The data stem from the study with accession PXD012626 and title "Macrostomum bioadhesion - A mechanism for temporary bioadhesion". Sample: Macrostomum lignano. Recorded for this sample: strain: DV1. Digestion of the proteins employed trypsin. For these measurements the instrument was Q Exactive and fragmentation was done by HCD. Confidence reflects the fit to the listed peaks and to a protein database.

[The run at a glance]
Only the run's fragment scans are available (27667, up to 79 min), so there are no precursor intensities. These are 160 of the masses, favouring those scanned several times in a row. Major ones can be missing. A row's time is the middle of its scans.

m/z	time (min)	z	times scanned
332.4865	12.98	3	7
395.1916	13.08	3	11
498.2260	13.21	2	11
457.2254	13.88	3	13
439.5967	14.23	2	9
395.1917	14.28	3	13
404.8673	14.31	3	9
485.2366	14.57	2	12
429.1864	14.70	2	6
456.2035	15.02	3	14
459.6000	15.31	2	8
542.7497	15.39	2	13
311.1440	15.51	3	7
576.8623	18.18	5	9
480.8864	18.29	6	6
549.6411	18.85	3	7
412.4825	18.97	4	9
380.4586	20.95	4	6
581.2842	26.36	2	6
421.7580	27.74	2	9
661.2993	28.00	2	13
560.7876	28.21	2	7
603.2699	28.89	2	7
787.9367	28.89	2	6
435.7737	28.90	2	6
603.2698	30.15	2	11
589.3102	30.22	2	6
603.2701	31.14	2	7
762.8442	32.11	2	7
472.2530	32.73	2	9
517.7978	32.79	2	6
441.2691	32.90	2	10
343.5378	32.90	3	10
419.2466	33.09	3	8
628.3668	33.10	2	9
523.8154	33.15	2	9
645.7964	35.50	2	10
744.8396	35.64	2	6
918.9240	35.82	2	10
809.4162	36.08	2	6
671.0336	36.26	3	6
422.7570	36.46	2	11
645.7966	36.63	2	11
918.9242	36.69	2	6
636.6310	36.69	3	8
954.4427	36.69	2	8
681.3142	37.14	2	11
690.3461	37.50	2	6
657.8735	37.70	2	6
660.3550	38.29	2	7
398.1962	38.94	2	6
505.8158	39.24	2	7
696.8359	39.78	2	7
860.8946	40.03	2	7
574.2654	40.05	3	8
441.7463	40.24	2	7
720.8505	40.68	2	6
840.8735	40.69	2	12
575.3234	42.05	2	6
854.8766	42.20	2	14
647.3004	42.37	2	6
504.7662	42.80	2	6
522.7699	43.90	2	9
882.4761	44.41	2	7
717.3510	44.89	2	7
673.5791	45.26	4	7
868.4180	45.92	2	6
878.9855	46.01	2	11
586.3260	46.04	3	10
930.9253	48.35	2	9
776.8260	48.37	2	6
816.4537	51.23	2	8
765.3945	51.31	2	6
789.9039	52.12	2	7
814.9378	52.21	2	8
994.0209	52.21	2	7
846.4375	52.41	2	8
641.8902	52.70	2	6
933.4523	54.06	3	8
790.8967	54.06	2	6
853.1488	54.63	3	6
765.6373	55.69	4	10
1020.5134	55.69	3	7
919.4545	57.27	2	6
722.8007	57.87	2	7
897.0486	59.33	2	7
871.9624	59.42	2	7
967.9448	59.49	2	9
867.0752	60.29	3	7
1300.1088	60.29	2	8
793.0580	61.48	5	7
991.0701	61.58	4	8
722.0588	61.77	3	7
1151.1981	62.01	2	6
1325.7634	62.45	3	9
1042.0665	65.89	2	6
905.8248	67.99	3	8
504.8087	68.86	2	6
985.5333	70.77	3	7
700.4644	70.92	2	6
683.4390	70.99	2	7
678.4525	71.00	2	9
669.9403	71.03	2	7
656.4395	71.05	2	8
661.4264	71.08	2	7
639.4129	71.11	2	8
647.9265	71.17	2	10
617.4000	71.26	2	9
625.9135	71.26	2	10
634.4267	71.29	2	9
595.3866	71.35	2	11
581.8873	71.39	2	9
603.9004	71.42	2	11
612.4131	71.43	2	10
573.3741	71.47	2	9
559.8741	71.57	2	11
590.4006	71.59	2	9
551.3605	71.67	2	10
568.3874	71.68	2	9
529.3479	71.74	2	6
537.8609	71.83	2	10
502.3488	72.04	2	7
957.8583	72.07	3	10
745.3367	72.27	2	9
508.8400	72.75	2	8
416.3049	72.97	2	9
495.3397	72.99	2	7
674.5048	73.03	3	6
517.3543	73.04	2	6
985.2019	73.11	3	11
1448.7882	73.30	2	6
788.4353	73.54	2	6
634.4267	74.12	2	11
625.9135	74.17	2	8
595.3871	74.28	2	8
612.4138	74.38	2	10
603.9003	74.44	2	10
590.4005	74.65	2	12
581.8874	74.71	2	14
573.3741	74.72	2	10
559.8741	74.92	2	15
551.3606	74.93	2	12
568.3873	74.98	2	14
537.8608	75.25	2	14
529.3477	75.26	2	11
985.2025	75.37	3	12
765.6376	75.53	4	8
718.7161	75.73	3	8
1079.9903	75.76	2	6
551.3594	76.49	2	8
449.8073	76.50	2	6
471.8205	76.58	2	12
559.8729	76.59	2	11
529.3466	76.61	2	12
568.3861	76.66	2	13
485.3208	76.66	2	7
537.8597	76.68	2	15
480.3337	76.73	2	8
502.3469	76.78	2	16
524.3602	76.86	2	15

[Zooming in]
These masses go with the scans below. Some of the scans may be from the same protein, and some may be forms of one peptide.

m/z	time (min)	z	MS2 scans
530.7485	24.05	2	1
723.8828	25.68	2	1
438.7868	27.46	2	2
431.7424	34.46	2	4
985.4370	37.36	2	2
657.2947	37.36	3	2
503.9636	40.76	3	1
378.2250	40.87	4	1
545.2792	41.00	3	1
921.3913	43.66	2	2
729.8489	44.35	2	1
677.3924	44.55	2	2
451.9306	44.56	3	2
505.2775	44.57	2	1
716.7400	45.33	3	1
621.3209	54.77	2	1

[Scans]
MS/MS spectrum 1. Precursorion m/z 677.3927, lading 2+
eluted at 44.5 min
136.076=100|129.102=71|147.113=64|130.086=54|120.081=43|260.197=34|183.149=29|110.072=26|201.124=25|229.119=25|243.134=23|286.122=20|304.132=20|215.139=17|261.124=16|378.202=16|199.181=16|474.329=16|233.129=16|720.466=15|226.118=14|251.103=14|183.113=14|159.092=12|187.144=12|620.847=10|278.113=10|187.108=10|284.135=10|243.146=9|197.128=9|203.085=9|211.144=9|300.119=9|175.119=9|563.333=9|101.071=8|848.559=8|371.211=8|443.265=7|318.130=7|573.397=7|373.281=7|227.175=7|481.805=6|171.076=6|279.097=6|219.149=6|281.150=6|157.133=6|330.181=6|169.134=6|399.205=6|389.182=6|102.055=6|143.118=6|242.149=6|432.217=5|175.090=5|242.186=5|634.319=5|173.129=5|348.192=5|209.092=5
Likeliest peptide: LDYNKFVTLIK
Certainty: 99%
Lower-ranked matches: none in contention
Source protein: Uncharacterized protein (BOX15_Mlig010589g1, A0A267DI56)
Annotated peaks:
136.076=100 = imm Y|129.102=71 = y1-H2O|147.113=64 = y1|130.086=54 = y1-NH3|120.081=43 = imm F|260.197=34 = y2|183.149=29 = n/a|110.072=26 = n/a|201.124=25 = a2|229.119=25 = b2|243.134=23 = n/a|286.122=20 = n/a|304.132=20 = n/a|215.139=17 = internal-TL|261.124=16 = n/a|378.202=16 = n/a|199.181=16 = internal-LI-CO|474.329=16 = y4|233.129=16 = n/a|720.466=15 = y6|226.118=14 = n/a|251.103=14 = internal-DY-CO|183.113=14 = n/a|159.092=12 = n/a|187.144=12 = internal-TL-CO|620.847=10 = y10^2|278.113=10 = internal-YN|187.108=10 = n/a|284.135=10 = n/a|243.146=9 = internal-NK|197.128=9 = internal-TL-H2O|203.085=9 = n/a|211.144=9 = n/a|300.119=9 = n/a|175.119=9 = n/a|563.333=9 = y9^2|101.071=8 = n/a|848.559=8 = y7|371.211=8 = n/a|443.265=7 = n/a|318.130=7 = n/a|573.397=7 = y5|373.281=7 = y3|227.175=7 = internal-LI|481.805=6 = y8^2|171.076=6 = n/a|279.097=6 = internal-DY|219.149=6 = n/a|281.150=6 = n/a|157.133=6 = n/a|330.181=6 = internal-FVT-H2O|169.134=6 = n/a|399.205=6 = n/a|389.182=6 = n/a|102.055=6 = n/a|143.118=6 = n/a|242.149=6 = n/a|432.217=5 = b7-NH3^2|175.090=5 = n/a|242.186=5 = y2-H2O|634.319=5 = b5|173.129=5 = n/a|348.192=5 = internal-FVT|209.092=5 = n/a

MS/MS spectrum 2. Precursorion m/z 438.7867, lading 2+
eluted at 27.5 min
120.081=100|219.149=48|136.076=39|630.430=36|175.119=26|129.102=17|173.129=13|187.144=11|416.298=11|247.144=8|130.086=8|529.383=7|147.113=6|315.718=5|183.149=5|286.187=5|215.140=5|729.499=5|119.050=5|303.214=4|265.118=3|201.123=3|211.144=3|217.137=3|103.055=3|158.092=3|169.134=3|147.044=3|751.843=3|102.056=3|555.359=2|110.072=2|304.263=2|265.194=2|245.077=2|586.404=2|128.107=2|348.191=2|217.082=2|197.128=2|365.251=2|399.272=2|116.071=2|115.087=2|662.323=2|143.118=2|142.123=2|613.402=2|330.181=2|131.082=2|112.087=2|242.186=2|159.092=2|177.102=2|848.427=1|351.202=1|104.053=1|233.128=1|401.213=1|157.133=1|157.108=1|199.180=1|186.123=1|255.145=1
Likeliest peptide: FVTLIKR
Certainty: 99%
Lower-ranked matches: none in contention
Source protein: Uncharacterized protein (BOX15_Mlig010589g1, A0A267DI56)
Annotated peaks:
120.081=100 = imm F|219.149=48 = a2|136.076=39 = n/a|630.430=36 = y5|175.119=26 = y1|129.102=17 = n/a|173.129=13 = internal-VT-CO|187.144=11 = internal-TL-CO|416.298=11 = y3|247.144=8 = b2|130.086=8 = n/a|529.383=7 = y4|147.113=6 = n/a|315.718=5 = y5^2|183.149=5 = n/a|286.187=5 = y2-NH3|215.140=5 = internal-TL|729.499=5 = y6|119.050=5 = n/a|303.214=4 = y2|265.118=3 = n/a|201.123=3 = internal-VT|211.144=3 = n/a|217.137=3 = n/a|103.055=3 = n/a|158.092=3 = y1-NH3|169.134=3 = n/a|147.044=3 = n/a|751.843=3 = n/a|102.056=3 = n/a|555.359=2 = n/a|110.072=2 = n/a|304.263=2 = n/a|265.194=2 = y4^2|245.077=2 = n/a|586.404=2 = n/a|128.107=2 = n/a|348.191=2 = b3|217.082=2 = n/a|197.128=2 = internal-TL-H2O|365.251=2 = y6^2|399.272=2 = y3-NH3|116.071=2 = n/a|115.087=2 = n/a|662.323=2 = n/a|143.118=2 = n/a|142.123=2 = n/a|613.402=2 = y5-NH3|330.181=2 = b3-H2O|131.082=2 = n/a|112.087=2 = imm R-NH3|242.186=2 = internal-IK|159.092=2 = n/a|177.102=2 = n/a|848.427=1 = n/a|351.202=1 = n/a|104.053=1 = n/a|233.128=1 = n/a|401.213=1 = n/a|157.133=1 = n/a|157.108=1 = y1-H2O|199.180=1 = n/a|186.123=1 = n/a|255.145=1 = n/a

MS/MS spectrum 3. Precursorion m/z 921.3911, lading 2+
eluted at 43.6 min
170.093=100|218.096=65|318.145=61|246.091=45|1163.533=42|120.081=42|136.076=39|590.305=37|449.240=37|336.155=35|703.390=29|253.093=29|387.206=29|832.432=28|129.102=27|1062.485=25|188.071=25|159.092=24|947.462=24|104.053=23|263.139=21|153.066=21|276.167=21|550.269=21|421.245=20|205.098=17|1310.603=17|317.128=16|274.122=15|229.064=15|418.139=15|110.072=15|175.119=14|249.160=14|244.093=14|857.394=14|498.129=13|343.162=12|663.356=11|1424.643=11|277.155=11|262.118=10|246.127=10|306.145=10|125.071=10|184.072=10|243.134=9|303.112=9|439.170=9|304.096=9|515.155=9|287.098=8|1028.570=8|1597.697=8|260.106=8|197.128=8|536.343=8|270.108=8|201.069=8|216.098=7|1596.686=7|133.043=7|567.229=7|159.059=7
Likeliest peptide: NMGDNFTDDEIRQTW
Certainty: 99%
Lower-ranked matches: none in contention
Source protein: Uncharacterized protein (BOX15_Mlig010589g1, A0A267DI56)
Annotated peaks:
170.093=100 = n/a|218.096=65 = a2|318.145=61 = n/a|246.091=45 = b2|1163.533=42 = y9|120.081=42 = imm F|136.076=39 = n/a|590.305=37 = y4|449.240=37 = n/a|336.155=35 = n/a|703.390=29 = y5|253.093=29 = n/a|387.206=29 = n/a|832.432=28 = y6|129.102=27 = n/a|1062.485=25 = y8|188.071=25 = n/a|159.092=24 = imm W|947.462=24 = y7|104.053=23 = imm M|263.139=21 = n/a|153.066=21 = n/a|276.167=21 = n/a|550.269=21 = n/a|421.245=20 = n/a|205.098=17 = y1|1310.603=17 = y10|317.128=16 = n/a|274.122=15 = n/a|229.064=15 = b2-NH3|418.139=15 = b4|110.072=15 = n/a|175.119=14 = n/a|249.160=14 = n/a|244.093=14 = n/a|857.394=14 = n/a|498.129=13 = n/a|343.162=12 = n/a|663.356=11 = n/a|1424.643=11 = y11|277.155=11 = n/a|262.118=10 = n/a|246.127=10 = n/a|306.145=10 = y2|125.071=10 = n/a|184.072=10 = n/a|243.134=9 = n/a|303.112=9 = b3|439.170=9 = n/a|304.096=9 = internal-MGD|515.155=9 = b5-NH3|287.098=8 = internal-GDN|1028.570=8 = n/a|1597.697=8 = y13 iso1|260.106=8 = n/a|197.128=8 = n/a|536.343=8 = n/a|270.108=8 = n/a|201.069=8 = n/a|216.098=7 = n/a|1596.686=7 = y13|133.043=7 = n/a|567.229=7 = n/a|159.059=7 = n/a

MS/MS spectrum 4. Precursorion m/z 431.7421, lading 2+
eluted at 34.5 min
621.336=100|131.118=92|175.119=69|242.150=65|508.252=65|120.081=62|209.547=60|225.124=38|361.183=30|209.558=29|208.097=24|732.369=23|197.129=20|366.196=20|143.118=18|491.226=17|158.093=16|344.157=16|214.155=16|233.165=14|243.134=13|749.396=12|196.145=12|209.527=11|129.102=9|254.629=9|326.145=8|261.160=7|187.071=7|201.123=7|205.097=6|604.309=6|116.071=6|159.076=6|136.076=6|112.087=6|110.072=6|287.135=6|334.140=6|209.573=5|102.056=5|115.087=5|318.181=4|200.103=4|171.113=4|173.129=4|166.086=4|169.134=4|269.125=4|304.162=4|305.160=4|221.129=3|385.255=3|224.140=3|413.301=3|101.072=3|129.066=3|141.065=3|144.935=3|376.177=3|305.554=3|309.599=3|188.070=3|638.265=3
Likeliest peptide: LQIFGER
Certainty: 99%
Lower-ranked matches: none in contention
Source protein: Uncharacterized protein (BOX15_Mlig010589g1, A0A267DI56)
Annotated peaks:
621.336=100 = y5|131.118=92 = n/a|175.119=69 = y1|242.150=65 = b2|508.252=65 = y4|120.081=62 = imm F|209.547=60 = n/a|225.124=38 = b2-NH3|361.183=30 = y3|209.558=29 = n/a|208.097=24 = n/a|732.369=23 = y6-NH3|197.129=20 = n/a|366.196=20 = y6-H2O^2|143.118=18 = n/a|491.226=17 = y4-NH3|158.093=16 = y1-NH3|344.157=16 = y3-NH3|214.155=16 = a2|233.165=14 = internal-IF-CO|243.134=13 = n/a|749.396=12 = y6|196.145=12 = n/a|209.527=11 = n/a|129.102=9 = n/a|254.629=9 = y4^2|326.145=8 = n/a|261.160=7 = internal-IF|187.071=7 = internal-GE|201.123=7 = n/a|205.097=6 = internal-FG|604.309=6 = y5-NH3|116.071=6 = n/a|159.076=6 = internal-GE-CO|136.076=6 = n/a|112.087=6 = imm R-NH3|110.072=6 = n/a|287.135=6 = y2-NH3|334.140=6 = internal-FGE|209.573=5 = n/a|102.056=5 = imm E|115.087=5 = n/a|318.181=4 = internal-IFG|200.103=4 = n/a|171.113=4 = n/a|173.129=4 = n/a|166.086=4 = n/a|169.134=4 = n/a|269.125=4 = n/a|304.162=4 = y2|305.160=4 = n/a|221.129=3 = n/a|385.255=3 = n/a|224.140=3 = b2-H2O|413.301=3 = n/a|101.072=3 = imm Q|129.066=3 = n/a|141.065=3 = n/a|144.935=3 = n/a|376.177=3 = n/a|305.554=3 = n/a|309.599=3 = n/a|188.070=3 = n/a|638.265=3 = n/a

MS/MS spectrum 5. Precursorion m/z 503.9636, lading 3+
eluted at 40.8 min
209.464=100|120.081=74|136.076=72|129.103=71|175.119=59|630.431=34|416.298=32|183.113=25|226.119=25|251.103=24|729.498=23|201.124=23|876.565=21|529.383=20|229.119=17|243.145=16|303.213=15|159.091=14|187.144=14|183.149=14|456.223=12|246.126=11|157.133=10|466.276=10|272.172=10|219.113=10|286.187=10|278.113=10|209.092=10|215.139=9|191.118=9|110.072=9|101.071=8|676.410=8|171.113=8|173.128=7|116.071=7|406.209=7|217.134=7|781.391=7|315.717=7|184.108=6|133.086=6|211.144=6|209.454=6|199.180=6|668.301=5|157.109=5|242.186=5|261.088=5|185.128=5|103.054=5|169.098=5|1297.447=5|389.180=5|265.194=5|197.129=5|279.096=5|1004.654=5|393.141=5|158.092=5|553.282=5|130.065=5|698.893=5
Against scan 1, the neutral mass is about 156.10 Da heavier. Shared peaks include scan 1's b2. Shifted by that mass: that scan's y1 to 303.21 (y2 here), y2 to 416.30 (y3 here), y3 to 529.38 (y4 here), y4 to 630.43 (y5 here), y5 to 729.50 (y6 here).
Likeliest peptide: LDYNKFVTLIKR
Certainty: 99%
Lower-ranked matches: none in contention
Source protein: Uncharacterized protein (BOX15_Mlig010589g1, A0A267DI56)
Annotated peaks:
209.464=100 = n/a|120.081=74 = imm F|136.076=72 = imm Y|129.103=71 = n/a|175.119=59 = y1|630.431=34 = y5|416.298=32 = y3|183.113=25 = n/a|226.119=25 = n/a|251.103=24 = internal-DY-CO|729.498=23 = y6|201.124=23 = a2|876.565=21 = y7|529.383=20 = y4|229.119=17 = b2|243.145=16 = internal-NK|303.213=15 = y2|159.091=14 = n/a|187.144=14 = internal-TL-CO|183.149=14 = n/a|456.223=12 = n/a|246.126=11 = n/a|157.133=10 = n/a|466.276=10 = n/a|272.172=10 = n/a|219.113=10 = n/a|286.187=10 = y2-NH3|278.113=10 = internal-YN|209.092=10 = n/a|215.139=9 = internal-TL|191.118=9 = n/a|110.072=9 = n/a|101.071=8 = n/a|676.410=8 = n/a|171.113=8 = n/a|173.128=7 = n/a|116.071=7 = n/a|406.209=7 = internal-YNK|217.134=7 = n/a|781.391=7 = b6|315.717=7 = y5^2|184.108=6 = n/a|133.086=6 = n/a|211.144=6 = n/a|209.454=6 = n/a|199.180=6 = n/a|668.301=5 = n/a|157.109=5 = y1-H2O|242.186=5 = internal-IK|261.088=5 = n/a|185.128=5 = n/a|103.054=5 = n/a|169.098=5 = n/a|1297.447=5 = n/a|389.180=5 = n/a|265.194=5 = y4^2|197.129=5 = internal-TL-H2O|279.096=5 = internal-DY|1004.654=5 = y8|393.141=5 = internal-DYN|158.092=5 = y1-NH3|553.282=5 = n/a|130.065=5 = n/a|698.893=5 = y11^2

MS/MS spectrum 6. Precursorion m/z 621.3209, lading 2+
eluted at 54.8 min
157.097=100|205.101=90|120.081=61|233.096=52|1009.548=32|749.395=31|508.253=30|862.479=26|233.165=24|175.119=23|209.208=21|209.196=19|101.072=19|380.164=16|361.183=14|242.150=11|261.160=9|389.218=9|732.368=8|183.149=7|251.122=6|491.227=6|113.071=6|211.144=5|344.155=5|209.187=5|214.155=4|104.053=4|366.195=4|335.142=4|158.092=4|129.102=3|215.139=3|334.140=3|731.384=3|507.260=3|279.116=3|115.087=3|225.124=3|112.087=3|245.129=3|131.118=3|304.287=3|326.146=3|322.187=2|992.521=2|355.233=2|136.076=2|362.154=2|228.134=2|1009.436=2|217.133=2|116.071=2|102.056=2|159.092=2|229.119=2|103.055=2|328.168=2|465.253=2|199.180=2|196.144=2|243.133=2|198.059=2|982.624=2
Against scan 4, the neutral mass is about 379.16 Da heavier. Recurring here: that scan's y1, y3, y4 and y6.
Likeliest peptide: TMFLQIFGER
Certainty: 99%
Lower-ranked matches: none in contention
Source protein: Uncharacterized protein (BOX15_Mlig010589g1, A0A267DI56)
Annotated peaks:
157.097=100 = n/a|205.101=90 = a2|120.081=61 = imm F|233.096=52 = b2|1009.548=32 = y8|749.395=31 = y6|508.253=30 = y4|862.479=26 = y7|233.165=24 = internal-FL-CO|175.119=23 = y1|209.208=21 = n/a|209.196=19 = n/a|101.072=19 = imm Q|380.164=16 = b3|361.183=14 = y3|242.150=11 = internal-LQ|261.160=9 = internal-FL|389.218=9 = internal-FLQ|732.368=8 = y6-NH3|183.149=7 = n/a|251.122=6 = internal-MF-CO|491.227=6 = y4-NH3|113.071=6 = n/a|211.144=5 = n/a|344.155=5 = y3-NH3|209.187=5 = n/a|214.155=4 = internal-LQ-CO|104.053=4 = imm M|366.195=4 = y6-H2O^2|335.142=4 = n/a|158.092=4 = y1-NH3|129.102=3 = n/a|215.139=3 = n/a|334.140=3 = internal-FGE|731.384=3 = y6-H2O|507.260=3 = n/a|279.116=3 = internal-MF|115.087=3 = n/a|225.124=3 = n/a|112.087=3 = imm R-NH3|245.129=3 = n/a|131.118=3 = n/a|304.287=3 = n/a|326.146=3 = n/a|322.187=2 = n/a|992.521=2 = y8-NH3|355.233=2 = internal-LQI|136.076=2 = n/a|362.154=2 = b3-H2O|228.134=2 = n/a|1009.436=2 = n/a|217.133=2 = n/a|116.071=2 = n/a|102.056=2 = imm E|159.092=2 = n/a|229.119=2 = n/a|103.055=2 = n/a|328.168=2 = n/a|465.253=2 = n/a|199.180=2 = n/a|196.144=2 = n/a|243.133=2 = n/a|198.059=2 = n/a|982.624=2 = n/a

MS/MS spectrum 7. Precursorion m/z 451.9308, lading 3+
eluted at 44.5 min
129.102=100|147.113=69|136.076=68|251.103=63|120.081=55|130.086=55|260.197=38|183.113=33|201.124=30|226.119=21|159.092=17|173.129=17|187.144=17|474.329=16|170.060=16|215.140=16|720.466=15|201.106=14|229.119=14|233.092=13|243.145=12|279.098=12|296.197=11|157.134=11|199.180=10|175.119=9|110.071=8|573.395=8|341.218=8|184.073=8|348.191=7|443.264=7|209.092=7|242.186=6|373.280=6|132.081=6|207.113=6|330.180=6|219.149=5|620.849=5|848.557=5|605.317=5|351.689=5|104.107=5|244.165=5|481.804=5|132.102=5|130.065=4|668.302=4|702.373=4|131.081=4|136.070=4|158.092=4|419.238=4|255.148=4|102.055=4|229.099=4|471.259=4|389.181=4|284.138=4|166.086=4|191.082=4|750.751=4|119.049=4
The same neutral mass as scan 1, at another charge and at about the same time. Shared peaks include scan 1's y2, y3, y4, y5, y6, y7, y8^2 and y10^2.
Likeliest peptide: LDYNKFVTLIK
Certainty: 99%
Lower-ranked matches: none in contention
Source protein: Uncharacterized protein (BOX15_Mlig010589g1, A0A267DI56)
Annotated peaks:
129.102=100 = y1-H2O|147.113=69 = y1|136.076=68 = imm Y|251.103=63 = internal-DY-CO|120.081=55 = imm F|130.086=55 = y1-NH3|260.197=38 = y2|183.113=33 = n/a|201.124=30 = a2|226.119=21 = n/a|159.092=17 = n/a|173.129=17 = n/a|187.144=17 = y3^2|474.329=16 = y4|170.060=16 = n/a|215.140=16 = internal-TL|720.466=15 = y6|201.106=14 = n/a|229.119=14 = b2|233.092=13 = n/a|243.145=12 = internal-NK|279.098=12 = internal-DY|296.197=11 = n/a|157.134=11 = n/a|199.180=10 = n/a|175.119=9 = n/a|110.071=8 = n/a|573.395=8 = y5|341.218=8 = n/a|184.073=8 = n/a|348.191=7 = internal-FVT|443.264=7 = n/a|209.092=7 = n/a|242.186=6 = y2-H2O|373.280=6 = y3|132.081=6 = n/a|207.113=6 = n/a|330.180=6 = internal-FVT-H2O|219.149=5 = n/a|620.849=5 = y10^2|848.557=5 = y7|605.317=5 = n/a|351.689=5 = n/a|104.107=5 = n/a|244.165=5 = n/a|481.804=5 = y8^2|132.102=5 = n/a|130.065=4 = n/a|668.302=4 = n/a|702.373=4 = n/a|131.081=4 = n/a|136.070=4 = n/a|158.092=4 = n/a|419.238=4 = n/a|255.148=4 = n/a|102.055=4 = n/a|229.099=4 = n/a|471.259=4 = n/a|389.181=4 = n/a|284.138=4 = n/a|166.086=4 = n/a|191.082=4 = n/a|750.751=4 = n/a|119.049=4 = n/a

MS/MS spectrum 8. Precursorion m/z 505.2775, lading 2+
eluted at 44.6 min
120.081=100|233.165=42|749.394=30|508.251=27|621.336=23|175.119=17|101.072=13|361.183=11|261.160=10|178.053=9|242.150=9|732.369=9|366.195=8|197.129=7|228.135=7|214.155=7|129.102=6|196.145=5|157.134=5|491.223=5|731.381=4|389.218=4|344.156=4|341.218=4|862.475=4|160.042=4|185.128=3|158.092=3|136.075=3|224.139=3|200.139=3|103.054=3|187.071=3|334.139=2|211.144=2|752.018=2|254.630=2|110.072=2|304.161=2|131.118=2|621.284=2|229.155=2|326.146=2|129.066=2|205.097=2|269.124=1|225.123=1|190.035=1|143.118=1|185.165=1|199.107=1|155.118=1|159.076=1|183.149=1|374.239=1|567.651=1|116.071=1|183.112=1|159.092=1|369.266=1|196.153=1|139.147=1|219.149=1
Compared with scan 4, the neutral mass is about 147.07 Da heavier. The peaks in common include scan 4's y1, y2, y3, y4, y4^2, y5 and y6. Shifted by that mass: that scan's b2 to 389.22 (b3 here).
Likeliest peptide: FLQIFGER
Certainty: 99%
Lower-ranked matches: none in contention
Source protein: Uncharacterized protein (BOX15_Mlig010589g1, A0A267DI56)
Annotated peaks:
120.081=100 = imm F|233.165=42 = a2|749.394=30 = y6|508.251=27 = y4|621.336=23 = y5|175.119=17 = y1|101.072=13 = imm Q|361.183=11 = y3|261.160=10 = b2|178.053=9 = n/a|242.150=9 = internal-LQ|732.369=9 = y6-NH3|366.195=8 = y6-H2O^2|197.129=7 = n/a|228.135=7 = n/a|214.155=7 = internal-LQ-CO|129.102=6 = n/a|196.145=5 = n/a|157.134=5 = n/a|491.223=5 = y4-NH3|731.381=4 = y6-H2O|389.218=4 = b3|344.156=4 = y3-NH3|341.218=4 = n/a|862.475=4 = y7|160.042=4 = n/a|185.128=3 = n/a|158.092=3 = y1-NH3|136.075=3 = n/a|224.139=3 = n/a|200.139=3 = n/a|103.054=3 = n/a|187.071=3 = internal-GE|334.139=2 = internal-FGE|211.144=2 = n/a|752.018=2 = n/a|254.630=2 = y4^2|110.072=2 = n/a|304.161=2 = y2|131.118=2 = n/a|621.284=2 = n/a|229.155=2 = n/a|326.146=2 = n/a|129.066=2 = n/a|205.097=2 = internal-FG|269.124=1 = n/a|225.123=1 = n/a|190.035=1 = n/a|143.118=1 = n/a|185.165=1 = n/a|199.107=1 = n/a|155.118=1 = n/a|159.076=1 = internal-GE-CO|183.149=1 = n/a|374.239=1 = n/a|567.651=1 = n/a|116.071=1 = n/a|183.112=1 = n/a|159.092=1 = n/a|369.266=1 = n/a|196.153=1 = n/a|139.147=1 = n/a|219.149=1 = n/a

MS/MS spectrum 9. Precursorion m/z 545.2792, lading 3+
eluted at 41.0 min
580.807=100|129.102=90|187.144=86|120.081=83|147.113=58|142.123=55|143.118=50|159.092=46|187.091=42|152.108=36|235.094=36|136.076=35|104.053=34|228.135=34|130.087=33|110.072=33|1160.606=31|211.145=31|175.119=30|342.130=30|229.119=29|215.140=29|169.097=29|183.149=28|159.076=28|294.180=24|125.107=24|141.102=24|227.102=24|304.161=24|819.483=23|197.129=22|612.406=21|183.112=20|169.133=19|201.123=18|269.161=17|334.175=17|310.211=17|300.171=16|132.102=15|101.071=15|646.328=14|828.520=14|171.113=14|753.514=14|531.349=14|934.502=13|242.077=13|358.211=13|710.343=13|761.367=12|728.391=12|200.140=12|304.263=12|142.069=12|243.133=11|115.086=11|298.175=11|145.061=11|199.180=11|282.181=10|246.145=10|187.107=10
Likeliest peptide: LTGSDPEDALRNAFK
Certainty: 99%
Lower-ranked matches: none in contention
Source protein: Uncharacterized protein (BOX15_Mlig010589g1, A0A267DI56)
Annotated peaks:
580.807=100 = y10^2|129.102=90 = y1-H2O|187.144=86 = a2|120.081=83 = imm F|147.113=58 = y1|142.123=55 = n/a|143.118=50 = n/a|159.092=46 = n/a|187.091=42 = n/a|152.108=36 = n/a|235.094=36 = n/a|136.076=35 = n/a|104.053=34 = n/a|228.135=34 = n/a|130.087=33 = y1-NH3|110.072=33 = n/a|1160.606=31 = y10|211.145=31 = n/a|175.119=30 = n/a|342.130=30 = internal-DPE|229.119=29 = n/a|215.140=29 = b2|169.097=29 = n/a|183.149=28 = n/a|159.076=28 = n/a|294.180=24 = y2|125.107=24 = n/a|141.102=24 = n/a|227.102=24 = n/a|304.161=24 = n/a|819.483=23 = y7|197.129=22 = b2-H2O|612.406=21 = n/a|183.112=20 = y3^2|169.133=19 = n/a|201.123=18 = n/a|269.161=17 = n/a|334.175=17 = n/a|310.211=17 = n/a|300.171=16 = n/a|132.102=15 = n/a|101.071=15 = n/a|646.328=14 = n/a|828.520=14 = n/a|171.113=14 = n/a|753.514=14 = n/a|531.349=14 = n/a|934.502=13 = y8|242.077=13 = n/a|358.211=13 = n/a|710.343=13 = y13^2|761.367=12 = n/a|728.391=12 = n/a|200.140=12 = n/a|304.263=12 = n/a|142.069=12 = n/a|243.133=11 = n/a|115.086=11 = n/a|298.175=11 = n/a|145.061=11 = n/a|199.180=11 = n/a|282.181=10 = n/a|246.145=10 = n/a|187.107=10 = n/a

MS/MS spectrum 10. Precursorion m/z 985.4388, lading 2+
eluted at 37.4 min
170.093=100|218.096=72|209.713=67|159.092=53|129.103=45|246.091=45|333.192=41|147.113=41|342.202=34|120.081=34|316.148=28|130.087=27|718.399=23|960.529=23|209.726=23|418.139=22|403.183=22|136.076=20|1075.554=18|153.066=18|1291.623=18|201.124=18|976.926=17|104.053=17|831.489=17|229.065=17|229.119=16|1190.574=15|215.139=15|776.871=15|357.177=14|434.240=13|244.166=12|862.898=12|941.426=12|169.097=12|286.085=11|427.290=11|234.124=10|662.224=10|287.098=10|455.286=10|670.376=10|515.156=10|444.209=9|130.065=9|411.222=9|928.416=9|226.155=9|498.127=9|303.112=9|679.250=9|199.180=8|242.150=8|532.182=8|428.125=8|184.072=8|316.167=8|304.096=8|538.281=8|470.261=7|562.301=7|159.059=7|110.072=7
Against scan 3, the neutral mass is about 128.10 Da heavier. The peaks in common include that scan's b2, b3 and b4. Shifted by that mass: scan 3's y1 to 333.19 (y2 here), y2 to 434.24 (y3 here), y4 to 718.40 (y5 here), y5 to 831.49 (y6 here), y6 to 960.53 (y7 here).
Likeliest peptide: NMGDNFTDDEIRQTWK
Certainty: 99%
Lower-ranked matches: none in contention
Source protein: Uncharacterized protein (BOX15_Mlig010589g1, A0A267DI56)
Annotated peaks:
170.093=100 = n/a|218.096=72 = a2|209.713=67 = n/a|159.092=53 = imm W|129.103=45 = y1-H2O|246.091=45 = b2|333.192=41 = y2|147.113=41 = y1|342.202=34 = n/a|120.081=34 = imm F|316.148=28 = n/a|130.087=27 = y1-NH3|718.399=23 = y5|960.529=23 = y7|209.726=23 = n/a|418.139=22 = b4|403.183=22 = n/a|136.076=20 = n/a|1075.554=18 = y8|153.066=18 = n/a|1291.623=18 = y10|201.124=18 = n/a|976.926=17 = prec-NH3^2|104.053=17 = imm M|831.489=17 = y6|229.065=17 = b2-NH3|229.119=16 = n/a|1190.574=15 = y9|215.139=15 = n/a|776.871=15 = y12^2|357.177=14 = n/a|434.240=13 = y3|244.166=12 = n/a|862.898=12 = y14^2|941.426=12 = n/a|169.097=12 = n/a|286.085=11 = b3-NH3|427.290=11 = n/a|234.124=10 = n/a|662.224=10 = b6-NH3|287.098=10 = internal-GDN|455.286=10 = n/a|670.376=10 = n/a|515.156=10 = b5-NH3|444.209=9 = n/a|130.065=9 = n/a|411.222=9 = n/a|928.416=9 = y15^2|226.155=9 = n/a|498.127=9 = n/a|303.112=9 = b3|679.250=9 = b6|199.180=8 = n/a|242.150=8 = n/a|532.182=8 = b5|428.125=8 = n/a|184.072=8 = n/a|316.167=8 = y2-NH3|304.096=8 = internal-MGD|538.281=8 = y8^2|470.261=7 = n/a|562.301=7 = y4|159.059=7 = n/a|110.072=7 = n/a

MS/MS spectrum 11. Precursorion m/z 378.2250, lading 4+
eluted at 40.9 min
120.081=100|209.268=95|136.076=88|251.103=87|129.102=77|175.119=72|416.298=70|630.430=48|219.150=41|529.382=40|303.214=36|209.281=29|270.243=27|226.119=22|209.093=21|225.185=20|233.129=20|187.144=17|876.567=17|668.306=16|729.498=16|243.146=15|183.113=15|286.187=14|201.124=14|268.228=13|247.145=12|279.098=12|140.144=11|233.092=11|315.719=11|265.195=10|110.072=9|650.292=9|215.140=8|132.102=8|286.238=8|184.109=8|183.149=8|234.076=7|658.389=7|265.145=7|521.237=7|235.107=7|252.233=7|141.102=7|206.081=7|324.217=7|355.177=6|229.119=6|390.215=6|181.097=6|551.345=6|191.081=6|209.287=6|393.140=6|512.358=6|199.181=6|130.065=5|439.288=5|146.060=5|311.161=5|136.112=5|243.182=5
The same neutral mass as scan 5, in a different charge state and at about the same time. Recurring here: scan 5's y2, y3, y4, y4^2, y5, y5^2, y6 and y7.
Likeliest peptide: LDYNKFVTLIKR
Certainty: 99%
Lower-ranked matches: none in contention
Source protein: Uncharacterized protein (BOX15_Mlig010589g1, A0A267DI56)
Annotated peaks:
120.081=100 = imm F|209.268=95 = n/a|136.076=88 = imm Y|251.103=87 = internal-DY-CO|129.102=77 = n/a|175.119=72 = y1|416.298=70 = y3|630.430=48 = y5|219.150=41 = internal-FV-CO|529.382=40 = y4|303.214=36 = y2|209.281=29 = n/a|270.243=27 = n/a|226.119=22 = n/a|209.093=21 = n/a|225.185=20 = n/a|233.129=20 = n/a|187.144=17 = internal-TL-CO|876.567=17 = y7|668.306=16 = n/a|729.498=16 = y6|243.146=15 = internal-NK|183.113=15 = n/a|286.187=14 = y2-NH3|201.124=14 = a2|268.228=13 = n/a|247.145=12 = internal-FV|279.098=12 = internal-DY|140.144=11 = n/a|233.092=11 = n/a|315.719=11 = y5^2|265.195=10 = y4^2|110.072=9 = n/a|650.292=9 = n/a|215.140=8 = internal-TL|132.102=8 = n/a|286.238=8 = n/a|184.109=8 = n/a|183.149=8 = n/a|234.076=7 = n/a|658.389=7 = n/a|265.145=7 = n/a|521.237=7 = internal-DYNK|235.107=7 = n/a|252.233=7 = n/a|141.102=7 = n/a|206.081=7 = n/a|324.217=7 = n/a|355.177=6 = n/a|229.119=6 = b2|390.215=6 = internal-NKF|181.097=6 = n/a|551.345=6 = y9-NH3^2|191.081=6 = n/a|209.287=6 = n/a|393.140=6 = internal-DYN|512.358=6 = y4-NH3|199.181=6 = n/a|130.065=5 = n/a|439.288=5 = n/a|146.060=5 = n/a|311.161=5 = n/a|136.112=5 = n/a|243.182=5 = n/a

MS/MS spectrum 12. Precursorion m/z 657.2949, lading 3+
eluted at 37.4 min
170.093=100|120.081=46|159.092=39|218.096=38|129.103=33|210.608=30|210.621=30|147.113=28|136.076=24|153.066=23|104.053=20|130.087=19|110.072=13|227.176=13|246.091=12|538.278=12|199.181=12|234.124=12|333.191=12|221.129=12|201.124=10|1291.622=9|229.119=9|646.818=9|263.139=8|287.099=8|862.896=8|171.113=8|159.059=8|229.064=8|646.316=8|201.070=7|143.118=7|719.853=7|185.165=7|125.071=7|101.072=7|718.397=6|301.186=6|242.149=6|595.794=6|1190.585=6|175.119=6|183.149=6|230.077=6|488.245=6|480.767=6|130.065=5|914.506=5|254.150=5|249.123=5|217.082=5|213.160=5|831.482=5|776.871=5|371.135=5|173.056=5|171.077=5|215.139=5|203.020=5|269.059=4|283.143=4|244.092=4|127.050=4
The same neutral mass as scan 10, at another charge and at about the same time. Recurring here: that scan's y2, y5, y6, y8^2, y9, y10, y12^2 and y14^2.
Likeliest peptide: NMGDNFTDDEIRQTWK
Certainty: 99%
Lower-ranked matches: none in contention
Source protein: Uncharacterized protein (BOX15_Mlig010589g1, A0A267DI56)
Annotated peaks:
170.093=100 = n/a|120.081=46 = imm F|159.092=39 = imm W|218.096=38 = a2|129.103=33 = y1-H2O|210.608=30 = n/a|210.621=30 = n/a|147.113=28 = y1|136.076=24 = n/a|153.066=23 = n/a|104.053=20 = imm M|130.087=19 = y1-NH3|110.072=13 = n/a|227.176=13 = n/a|246.091=12 = b2|538.278=12 = y8^2|199.181=12 = n/a|234.124=12 = n/a|333.191=12 = y2|221.129=12 = n/a|201.124=10 = n/a|1291.622=9 = y10|229.119=9 = n/a|646.818=9 = y10^2 iso1|263.139=8 = n/a|287.099=8 = internal-GDN|862.896=8 = y14^2|171.113=8 = n/a|159.059=8 = n/a|229.064=8 = b2-NH3|646.316=8 = y10^2|201.070=7 = n/a|143.118=7 = n/a|719.853=7 = y11^2|185.165=7 = n/a|125.071=7 = n/a|101.072=7 = imm Q|718.397=6 = y5|301.186=6 = n/a|242.149=6 = n/a|595.794=6 = y9^2|1190.585=6 = y9|175.119=6 = n/a|183.149=6 = n/a|230.077=6 = n/a|488.245=6 = n/a|480.767=6 = y7^2|130.065=5 = n/a|914.506=5 = n/a|254.150=5 = n/a|249.123=5 = n/a|217.082=5 = n/a|213.160=5 = n/a|831.482=5 = y6|776.871=5 = y12^2|371.135=5 = n/a|173.056=5 = n/a|171.077=5 = n/a|215.139=5 = n/a|203.020=5 = n/a|269.059=4 = n/a|283.143=4 = n/a|244.092=4 = n/a|127.050=4 = n/a

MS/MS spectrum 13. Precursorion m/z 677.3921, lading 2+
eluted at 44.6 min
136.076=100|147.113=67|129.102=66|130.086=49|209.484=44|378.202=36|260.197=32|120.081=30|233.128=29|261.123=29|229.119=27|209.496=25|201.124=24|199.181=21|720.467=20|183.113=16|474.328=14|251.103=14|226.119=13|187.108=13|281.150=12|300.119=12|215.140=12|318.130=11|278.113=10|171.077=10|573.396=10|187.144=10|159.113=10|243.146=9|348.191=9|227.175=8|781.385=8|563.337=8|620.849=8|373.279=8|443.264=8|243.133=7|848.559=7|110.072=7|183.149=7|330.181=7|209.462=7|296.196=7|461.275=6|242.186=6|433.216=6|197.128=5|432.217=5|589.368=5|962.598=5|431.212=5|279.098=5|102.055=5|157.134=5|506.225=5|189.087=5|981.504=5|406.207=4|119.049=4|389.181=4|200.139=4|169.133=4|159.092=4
Same neutral mass as scan 7, at another charge and at about the same time. Shared peaks include scan 7's y1, y2, y3, y4, y5, y6, y7 and y10^2.
Likeliest peptide: LDYNKFVTLIK
Certainty: 99%
Lower-ranked matches: none in contention
Source protein: Uncharacterized protein (BOX15_Mlig010589g1, A0A267DI56)
Annotated peaks:
136.076=100 = imm Y|147.113=67 = y1|129.102=66 = y1-H2O|130.086=49 = y1-NH3|209.484=44 = n/a|378.202=36 = n/a|260.197=32 = y2|120.081=30 = imm F|233.128=29 = n/a|261.123=29 = n/a|229.119=27 = b2|209.496=25 = n/a|201.124=24 = a2|199.181=21 = internal-LI-CO|720.467=20 = y6|183.113=16 = n/a|474.328=14 = y4|251.103=14 = internal-DY-CO|226.119=13 = n/a|187.108=13 = n/a|281.150=12 = n/a|300.119=12 = n/a|215.140=12 = internal-TL|318.130=11 = n/a|278.113=10 = internal-YN|171.077=10 = n/a|573.396=10 = y5|187.144=10 = internal-TL-CO|159.113=10 = n/a|243.146=9 = internal-NK|348.191=9 = internal-FVT|227.175=8 = internal-LI|781.385=8 = b6|563.337=8 = y9^2|620.849=8 = y10^2|373.279=8 = y3|443.264=8 = n/a|243.133=7 = n/a|848.559=7 = y7|110.072=7 = n/a|183.149=7 = n/a|330.181=7 = internal-FVT-H2O|209.462=7 = n/a|296.196=7 = n/a|461.275=6 = internal-FVTL|242.186=6 = y2-H2O|433.216=6 = n/a|197.128=5 = internal-TL-H2O|432.217=5 = b7-NH3^2|589.368=5 = n/a|962.598=5 = y8|431.212=5 = n/a|279.098=5 = internal-DY|102.055=5 = n/a|157.134=5 = n/a|506.225=5 = b4|189.087=5 = n/a|981.504=5 = b8|406.207=4 = internal-YNK|119.049=4 = n/a|389.181=4 = n/a|200.139=4 = n/a|169.133=4 = n/a|159.092=4 = n/a

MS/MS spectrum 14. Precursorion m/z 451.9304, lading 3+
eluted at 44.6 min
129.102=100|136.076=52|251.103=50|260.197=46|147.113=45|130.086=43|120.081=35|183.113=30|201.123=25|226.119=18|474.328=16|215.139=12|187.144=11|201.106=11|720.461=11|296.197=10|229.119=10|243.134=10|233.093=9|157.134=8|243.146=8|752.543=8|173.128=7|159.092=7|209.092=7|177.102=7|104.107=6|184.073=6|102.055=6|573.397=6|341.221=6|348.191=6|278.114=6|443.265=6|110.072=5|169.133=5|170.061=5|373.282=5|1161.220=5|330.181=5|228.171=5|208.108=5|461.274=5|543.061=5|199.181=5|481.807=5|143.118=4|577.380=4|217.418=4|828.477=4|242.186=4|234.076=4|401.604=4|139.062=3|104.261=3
Same neutral mass as scan 13, at another charge and at about the same time. The peaks in common include scan 13's b2, y1, y2, y3, y4, y5 and y6.
Likeliest peptide: LDYNKFVTLIK
Certainty: 99%
Lower-ranked matches: none in contention
Source protein: Uncharacterized protein (BOX15_Mlig010589g1, A0A267DI56)
Annotated peaks:
129.102=100 = y1-H2O|136.076=52 = imm Y|251.103=50 = n/a|260.197=46 = y2|147.113=45 = y1|130.086=43 = y1-NH3|120.081=35 = imm F|183.113=30 = n/a|201.123=25 = a2|226.119=18 = n/a|474.328=16 = y4|215.139=12 = internal-TL|187.144=11 = y3^2|201.106=11 = n/a|720.461=11 = y6|296.197=10 = n/a|229.119=10 = b2|243.134=10 = n/a|233.093=9 = n/a|157.134=8 = n/a|243.146=8 = internal-NK|752.543=8 = n/a|173.128=7 = n/a|159.092=7 = n/a|209.092=7 = n/a|177.102=7 = n/a|104.107=6 = n/a|184.073=6 = n/a|102.055=6 = n/a|573.397=6 = y5|341.221=6 = n/a|348.191=6 = internal-FVT|278.114=6 = internal-YN|443.265=6 = n/a|110.072=5 = n/a|169.133=5 = n/a|170.061=5 = n/a|373.282=5 = y3|1161.220=5 = n/a|330.181=5 = internal-FVT-H2O|228.171=5 = n/a|208.108=5 = n/a|461.274=5 = internal-FVTL|543.061=5 = n/a|199.181=5 = n/a|481.807=5 = y8^2|143.118=4 = n/a|577.380=4 = n/a|217.418=4 = n/a|828.477=4 = n/a|242.186=4 = y2-H2O|234.076=4 = n/a|401.604=4 = n/a|139.062=3 = n/a|104.261=3 = n/a

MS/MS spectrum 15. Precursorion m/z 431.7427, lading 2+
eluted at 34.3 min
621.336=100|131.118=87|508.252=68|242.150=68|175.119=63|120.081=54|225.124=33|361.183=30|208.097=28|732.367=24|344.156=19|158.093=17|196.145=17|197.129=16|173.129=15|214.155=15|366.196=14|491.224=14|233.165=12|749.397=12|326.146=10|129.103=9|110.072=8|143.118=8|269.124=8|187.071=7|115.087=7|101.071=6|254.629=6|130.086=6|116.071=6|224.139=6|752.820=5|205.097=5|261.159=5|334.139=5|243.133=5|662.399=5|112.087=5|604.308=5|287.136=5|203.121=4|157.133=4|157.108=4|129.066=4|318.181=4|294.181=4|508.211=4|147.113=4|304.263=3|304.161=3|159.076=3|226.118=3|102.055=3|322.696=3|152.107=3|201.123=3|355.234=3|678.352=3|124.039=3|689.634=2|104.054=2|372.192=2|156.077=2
The same precursor as scan 4 and at about the same time. Recurring here: scan 4's b2, y1, y2, y3, y4, y4^2, y5 and y6.
Likeliest peptide: LQIFGER
Certainty: 99%
Lower-ranked matches: none in contention
Source protein: Uncharacterized protein (BOX15_Mlig010589g1, A0A267DI56)
Annotated peaks:
621.336=100 = y5|131.118=87 = n/a|508.252=68 = y4|242.150=68 = b2|175.119=63 = y1|120.081=54 = imm F|225.124=33 = b2-NH3|361.183=30 = y3|208.097=28 = n/a|732.367=24 = y6-NH3|344.156=19 = y3-NH3|158.093=17 = y1-NH3|196.145=17 = n/a|197.129=16 = n/a|173.129=15 = n/a|214.155=15 = a2|366.196=14 = y6-H2O^2|491.224=14 = y4-NH3|233.165=12 = internal-IF-CO|749.397=12 = y6|326.146=10 = n/a|129.103=9 = n/a|110.072=8 = n/a|143.118=8 = n/a|269.124=8 = n/a|187.071=7 = internal-GE|115.087=7 = n/a|101.071=6 = imm Q|254.629=6 = y4^2|130.086=6 = n/a|116.071=6 = n/a|224.139=6 = b2-H2O|752.820=5 = n/a|205.097=5 = internal-FG|261.159=5 = internal-IF|334.139=5 = internal-FGE|243.133=5 = n/a|662.399=5 = n/a|112.087=5 = imm R-NH3|604.308=5 = y5-NH3|287.136=5 = y2-NH3|203.121=4 = n/a|157.133=4 = n/a|157.108=4 = y1-H2O|129.066=4 = n/a|318.181=4 = internal-IFG|294.181=4 = n/a|508.211=4 = n/a|147.113=4 = n/a|304.263=3 = n/a|304.161=3 = y2|159.076=3 = internal-GE-CO|226.118=3 = n/a|102.055=3 = imm E|322.696=3 = n/a|152.107=3 = n/a|201.123=3 = n/a|355.234=3 = b3|678.352=3 = n/a|124.039=3 = n/a|689.634=2 = n/a|104.054=2 = n/a|372.192=2 = n/a|156.077=2 = n/a

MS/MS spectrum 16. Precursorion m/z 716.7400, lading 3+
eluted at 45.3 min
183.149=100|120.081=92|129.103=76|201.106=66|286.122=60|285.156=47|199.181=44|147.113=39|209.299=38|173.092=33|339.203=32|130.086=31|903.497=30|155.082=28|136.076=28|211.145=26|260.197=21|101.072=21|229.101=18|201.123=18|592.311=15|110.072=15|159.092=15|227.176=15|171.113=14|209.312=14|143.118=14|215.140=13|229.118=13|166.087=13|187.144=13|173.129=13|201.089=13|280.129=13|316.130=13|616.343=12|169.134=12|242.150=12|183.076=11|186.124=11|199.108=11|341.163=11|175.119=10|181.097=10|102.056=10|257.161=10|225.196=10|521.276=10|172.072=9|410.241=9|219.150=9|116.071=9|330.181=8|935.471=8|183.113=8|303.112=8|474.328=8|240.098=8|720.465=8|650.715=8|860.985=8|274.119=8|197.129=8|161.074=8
Compared with scan 1, the neutral mass is about 794.43 Da heavier. Shared peaks include scan 1's y1, y2, y4 and y6.
Likeliest peptide: EAPIQAGKLDYNKFVTLIK
Certainty: 90%
Lower-ranked matches: none in contention
Source protein: Uncharacterized protein (BOX15_Mlig010589g1, A0A267DI56)
Annotated peaks:
183.149=100 = n/a|120.081=92 = imm F|129.103=76 = y1-H2O|201.106=66 = n/a|286.122=60 = n/a|285.156=47 = n/a|199.181=44 = n/a|147.113=39 = y1|209.299=38 = n/a|173.092=33 = a2|339.203=32 = internal-PIQ|130.086=31 = y1-NH3|903.497=30 = n/a|155.082=28 = n/a|136.076=28 = imm Y|211.145=26 = n/a|260.197=21 = y2|101.072=21 = imm Q|229.101=18 = n/a|201.123=18 = n/a|592.311=15 = b6-H2O|110.072=15 = n/a|159.092=15 = n/a|227.176=15 = n/a|171.113=14 = n/a|209.312=14 = n/a|143.118=14 = n/a|215.140=13 = n/a|229.118=13 = n/a|166.087=13 = n/a|187.144=13 = y3^2|173.129=13 = n/a|201.089=13 = b2|280.129=13 = b3-H2O|316.130=13 = n/a|616.343=12 = n/a|169.134=12 = n/a|242.150=12 = n/a|183.076=11 = b2-H2O|186.124=11 = n/a|199.108=11 = n/a|341.163=11 = n/a|175.119=10 = n/a|181.097=10 = n/a|102.056=10 = a1|257.161=10 = internal-AGK|225.196=10 = n/a|521.276=10 = b5-H2O|172.072=9 = n/a|410.241=9 = internal-APIQ|219.150=9 = n/a|116.071=9 = n/a|330.181=8 = n/a|935.471=8 = n/a|183.113=8 = n/a|303.112=8 = n/a|474.328=8 = y4|240.098=8 = n/a|720.465=8 = y6|650.715=8 = n/a|860.985=8 = y15-NH3^2|274.119=8 = n/a|197.129=8 = n/a|161.074=8 = n/a

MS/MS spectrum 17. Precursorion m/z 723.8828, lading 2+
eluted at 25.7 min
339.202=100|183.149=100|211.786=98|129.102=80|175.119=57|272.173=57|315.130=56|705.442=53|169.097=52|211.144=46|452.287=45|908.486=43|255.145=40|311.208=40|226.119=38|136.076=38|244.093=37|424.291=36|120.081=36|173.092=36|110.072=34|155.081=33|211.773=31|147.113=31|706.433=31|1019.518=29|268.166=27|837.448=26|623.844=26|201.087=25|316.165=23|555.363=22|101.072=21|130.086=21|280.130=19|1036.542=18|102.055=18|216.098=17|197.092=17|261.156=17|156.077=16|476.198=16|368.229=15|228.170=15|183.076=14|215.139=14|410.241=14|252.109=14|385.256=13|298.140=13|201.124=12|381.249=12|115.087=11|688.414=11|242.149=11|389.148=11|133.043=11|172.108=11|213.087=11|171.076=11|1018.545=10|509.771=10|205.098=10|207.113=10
Likeliest peptide: EAPIQAGKLDYNK
Certainty: 99%
Lower-ranked matches: none in contention
Source protein: Uncharacterized protein (BOX15_Mlig010589g1, A0A267DI56)
Annotated peaks:
339.202=100 = internal-PIQ|183.149=100 = n/a|211.786=98 = n/a|129.102=80 = y1-H2O|175.119=57 = n/a|272.173=57 = n/a|315.130=56 = n/a|705.442=53 = n/a|169.097=52 = n/a|211.144=46 = n/a|452.287=45 = n/a|908.486=43 = y8|255.145=40 = n/a|311.208=40 = n/a|226.119=38 = n/a|136.076=38 = imm Y|244.093=37 = n/a|424.291=36 = n/a|120.081=36 = n/a|173.092=36 = a2|110.072=34 = n/a|155.081=33 = n/a|211.773=31 = n/a|147.113=31 = y1|706.433=31 = n/a|1019.518=29 = y9-NH3|268.166=27 = n/a|837.448=26 = y7|623.844=26 = y11^2|201.087=25 = b2|316.165=23 = n/a|555.363=22 = n/a|101.072=21 = imm Q|130.086=21 = y1-NH3|280.130=19 = b3-H2O|1036.542=18 = y9|102.055=18 = a1|216.098=17 = n/a|197.092=17 = n/a|261.156=17 = y2|156.077=16 = n/a|476.198=16 = n/a|368.229=15 = n/a|228.170=15 = n/a|183.076=14 = b2-H2O|215.139=14 = n/a|410.241=14 = internal-APIQ|252.109=14 = n/a|385.256=13 = n/a|298.140=13 = b3|201.124=12 = n/a|381.249=12 = n/a|115.087=11 = n/a|688.414=11 = n/a|242.149=11 = n/a|389.148=11 = n/a|133.043=11 = n/a|172.108=11 = n/a|213.087=11 = n/a|171.076=11 = n/a|1018.545=10 = n/a|509.771=10 = y9-H2O^2|205.098=10 = n/a|207.113=10 = n/a

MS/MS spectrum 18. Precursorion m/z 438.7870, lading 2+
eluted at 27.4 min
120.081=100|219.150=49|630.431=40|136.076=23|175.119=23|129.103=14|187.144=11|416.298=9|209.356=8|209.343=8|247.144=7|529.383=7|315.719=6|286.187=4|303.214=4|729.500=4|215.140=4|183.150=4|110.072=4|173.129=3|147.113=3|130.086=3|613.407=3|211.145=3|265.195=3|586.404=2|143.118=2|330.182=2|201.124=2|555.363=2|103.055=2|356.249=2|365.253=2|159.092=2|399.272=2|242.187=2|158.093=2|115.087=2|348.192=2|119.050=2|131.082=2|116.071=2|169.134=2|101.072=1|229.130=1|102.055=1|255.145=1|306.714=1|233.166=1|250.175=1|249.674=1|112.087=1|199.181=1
Same precursor as scan 2 and at about the same time. Recurring here: scan 2's y2, y3, y4, y4^2, y5, y5^2, y6 and y6^2.
Likeliest peptide: FVTLIKR
Certainty: 99%
Lower-ranked matches: none in contention
Source protein: Uncharacterized protein (BOX15_Mlig010589g1, A0A267DI56)
Annotated peaks:
120.081=100 = imm F|219.150=49 = a2|630.431=40 = y5|136.076=23 = n/a|175.119=23 = y1|129.103=14 = n/a|187.144=11 = internal-TL-CO|416.298=9 = y3|209.356=8 = n/a|209.343=8 = n/a|247.144=7 = b2|529.383=7 = y4|315.719=6 = y5^2|286.187=4 = y2-NH3|303.214=4 = y2|729.500=4 = y6|215.140=4 = internal-TL|183.150=4 = n/a|110.072=4 = n/a|173.129=3 = internal-VT-CO|147.113=3 = n/a|130.086=3 = n/a|613.407=3 = y5-NH3|211.145=3 = n/a|265.195=3 = y4^2|586.404=2 = n/a|143.118=2 = n/a|330.182=2 = b3-H2O|201.124=2 = internal-VT|555.363=2 = n/a|103.055=2 = n/a|356.249=2 = y6-H2O^2|365.253=2 = y6^2|159.092=2 = n/a|399.272=2 = y3-NH3|242.187=2 = internal-IK|158.093=2 = y1-NH3|115.087=2 = n/a|348.192=2 = b3|119.050=2 = n/a|131.082=2 = n/a|116.071=2 = n/a|169.134=2 = n/a|101.072=1 = n/a|229.130=1 = n/a|102.055=1 = n/a|255.145=1 = n/a|306.714=1 = y5-H2O^2|233.166=1 = n/a|250.175=1 = n/a|249.674=1 = n/a|112.087=1 = imm R-NH3|199.181=1 = n/a

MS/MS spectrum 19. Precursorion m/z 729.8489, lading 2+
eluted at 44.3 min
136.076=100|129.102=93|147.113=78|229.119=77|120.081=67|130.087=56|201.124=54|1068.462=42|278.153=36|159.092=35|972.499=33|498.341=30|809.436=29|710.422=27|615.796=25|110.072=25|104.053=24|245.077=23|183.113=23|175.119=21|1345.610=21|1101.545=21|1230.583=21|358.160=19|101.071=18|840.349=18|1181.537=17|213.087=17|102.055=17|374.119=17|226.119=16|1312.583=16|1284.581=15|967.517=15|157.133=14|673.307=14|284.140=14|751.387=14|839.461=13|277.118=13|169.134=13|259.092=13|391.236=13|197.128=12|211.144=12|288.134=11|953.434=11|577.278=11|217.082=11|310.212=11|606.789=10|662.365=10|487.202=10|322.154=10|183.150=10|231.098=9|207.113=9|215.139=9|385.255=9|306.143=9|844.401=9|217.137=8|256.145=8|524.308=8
Likeliest peptide: LDEEYFRDLMK
Certainty: 99%
Lower-ranked matches: none in contention
Source protein: Uncharacterized protein (BOX15_Mlig010589g1, A0A267DI56)
Annotated peaks:
136.076=100 = imm Y|129.102=93 = y1-H2O|147.113=78 = y1|229.119=77 = b2|120.081=67 = imm F|130.087=56 = y1-NH3|201.124=54 = a2|1068.462=42 = b8|278.153=36 = y2|159.092=35 = n/a|972.499=33 = y7|498.341=30 = n/a|809.436=29 = y6|710.422=27 = n/a|615.796=25 = y9^2|110.072=25 = n/a|104.053=24 = imm M|245.077=23 = internal-DE|183.113=23 = n/a|175.119=21 = n/a|1345.610=21 = y10|1101.545=21 = y8|1230.583=21 = y9|358.160=19 = b3|101.071=18 = n/a|840.349=18 = n/a|1181.537=17 = b9|213.087=17 = n/a|102.055=17 = imm E|374.119=17 = internal-DEE|226.119=16 = n/a|1312.583=16 = b10|1284.581=15 = n/a|967.517=15 = n/a|157.133=14 = n/a|673.307=14 = y10^2|284.140=14 = n/a|751.387=14 = n/a|839.461=13 = n/a|277.118=13 = n/a|169.134=13 = n/a|259.092=13 = internal-EE|391.236=13 = y3|197.128=12 = n/a|211.144=12 = n/a|288.134=11 = n/a|953.434=11 = b7|577.278=11 = n/a|217.082=11 = internal-DE-CO|310.212=11 = n/a|606.789=10 = y9-H2O^2|662.365=10 = y5|487.202=10 = b4|322.154=10 = n/a|183.150=10 = n/a|231.098=9 = internal-EE-CO|207.113=9 = n/a|215.139=9 = n/a|385.255=9 = n/a|306.143=9 = n/a|844.401=9 = n/a|217.137=8 = n/a|256.145=8 = n/a|524.308=8 = n/a

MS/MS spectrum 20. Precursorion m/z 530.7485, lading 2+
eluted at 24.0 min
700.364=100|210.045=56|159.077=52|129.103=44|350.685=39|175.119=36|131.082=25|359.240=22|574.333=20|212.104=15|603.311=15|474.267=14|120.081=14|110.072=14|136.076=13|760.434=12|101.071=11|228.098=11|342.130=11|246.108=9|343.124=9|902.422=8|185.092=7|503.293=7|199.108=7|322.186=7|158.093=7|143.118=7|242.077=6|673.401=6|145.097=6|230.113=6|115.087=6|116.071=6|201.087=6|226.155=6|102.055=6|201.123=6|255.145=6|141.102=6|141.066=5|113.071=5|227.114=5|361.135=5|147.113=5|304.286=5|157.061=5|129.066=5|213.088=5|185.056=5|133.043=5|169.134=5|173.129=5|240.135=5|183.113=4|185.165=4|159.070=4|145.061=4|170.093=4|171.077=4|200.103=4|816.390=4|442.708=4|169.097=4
Likeliest peptide: TGSDPEDALR
Certainty: 99%
Lower-ranked matches: none in contention
Source protein: Uncharacterized protein (BOX15_Mlig010589g1, A0A267DI56)
Annotated peaks:
700.364=100 = y6|210.045=56 = n/a|159.077=52 = b2|129.103=44 = n/a|350.685=39 = y6^2|175.119=36 = y1|131.082=25 = a2|359.240=22 = y3|574.333=20 = n/a|212.104=15 = n/a|603.311=15 = y5|474.267=14 = y4|120.081=14 = n/a|110.072=14 = n/a|136.076=13 = n/a|760.434=12 = n/a|101.071=11 = n/a|228.098=11 = b3-H2O|342.130=11 = internal-DPE|246.108=9 = b3|343.124=9 = b4-H2O|902.422=8 = y8|185.092=7 = internal-DP-CO|503.293=7 = n/a|199.108=7 = n/a|322.186=7 = n/a|158.093=7 = y1-NH3|143.118=7 = n/a|242.077=6 = n/a|673.401=6 = n/a|145.097=6 = n/a|230.113=6 = n/a|115.087=6 = n/a|116.071=6 = n/a|201.087=6 = n/a|226.155=6 = n/a|102.055=6 = imm E|201.123=6 = n/a|255.145=6 = n/a|141.102=6 = n/a|141.066=5 = b2-H2O|113.071=5 = n/a|227.114=5 = n/a|361.135=5 = b4|147.113=5 = n/a|304.286=5 = n/a|157.061=5 = n/a|129.066=5 = n/a|213.088=5 = internal-DP|185.056=5 = n/a|133.043=5 = n/a|169.134=5 = n/a|173.129=5 = n/a|240.135=5 = n/a|183.113=4 = n/a|185.165=4 = n/a|159.070=4 = n/a|145.061=4 = internal-GS|170.093=4 = n/a|171.077=4 = n/a|200.103=4 = n/a|816.390=4 = n/a|442.708=4 = y8-H2O^2|169.097=4 = n/a

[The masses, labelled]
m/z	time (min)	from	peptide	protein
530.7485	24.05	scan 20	TGSDPEDALR	Uncharacterized protein (A0A267DI56)
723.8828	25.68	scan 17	EAPIQAGKLDYNK	Uncharacterized protein (A0A267DI56)
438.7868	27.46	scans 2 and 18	FVTLIKR	Uncharacterized protein (A0A267DI56)
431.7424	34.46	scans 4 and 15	LQIFGER	Uncharacterized protein (A0A267DI56)
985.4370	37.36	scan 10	NMGDNFTDDEIRQTWK	Uncharacterized protein (A0A267DI56)
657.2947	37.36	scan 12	NMGDNFTDDEIRQTWK	Uncharacterized protein (A0A267DI56)
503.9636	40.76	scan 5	LDYNKFVTLIKR	Uncharacterized protein (A0A267DI56)
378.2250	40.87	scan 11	LDYNKFVTLIKR	Uncharacterized protein (A0A267DI56)
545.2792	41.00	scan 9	LTGSDPEDALRNAFK	Uncharacterized protein (A0A267DI56)
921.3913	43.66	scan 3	NMGDNFTDDEIRQTW	Uncharacterized protein (A0A267DI56)
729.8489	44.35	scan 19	LDEEYFRDLMK	Uncharacterized protein (A0A267DI56)
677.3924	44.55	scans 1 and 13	LDYNKFVTLIK	Uncharacterized protein (A0A267DI56)
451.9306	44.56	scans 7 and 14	LDYNKFVTLIK	Uncharacterized protein (A0A267DI56)
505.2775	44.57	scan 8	FLQIFGER	Uncharacterized protein (A0A267DI56)
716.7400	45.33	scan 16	EAPIQAGKLDYNKFVTLIK	Uncharacterized protein (A0A267DI56)
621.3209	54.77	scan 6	TMFLQIFGER	Uncharacterized protein (A0A267DI56)

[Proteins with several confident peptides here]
- Scans 1, 2, 3, 4, 5, 6, 7, 8, 9, 10, 11, 12, 13, 14, 15, 16, 17, 18, 19 and 20: 13 peptides of Uncharacterized protein (BOX15_Mlig010589g1, A0A267DI56). These scans cover residues 82-106 and 116-162 of its 167 residues.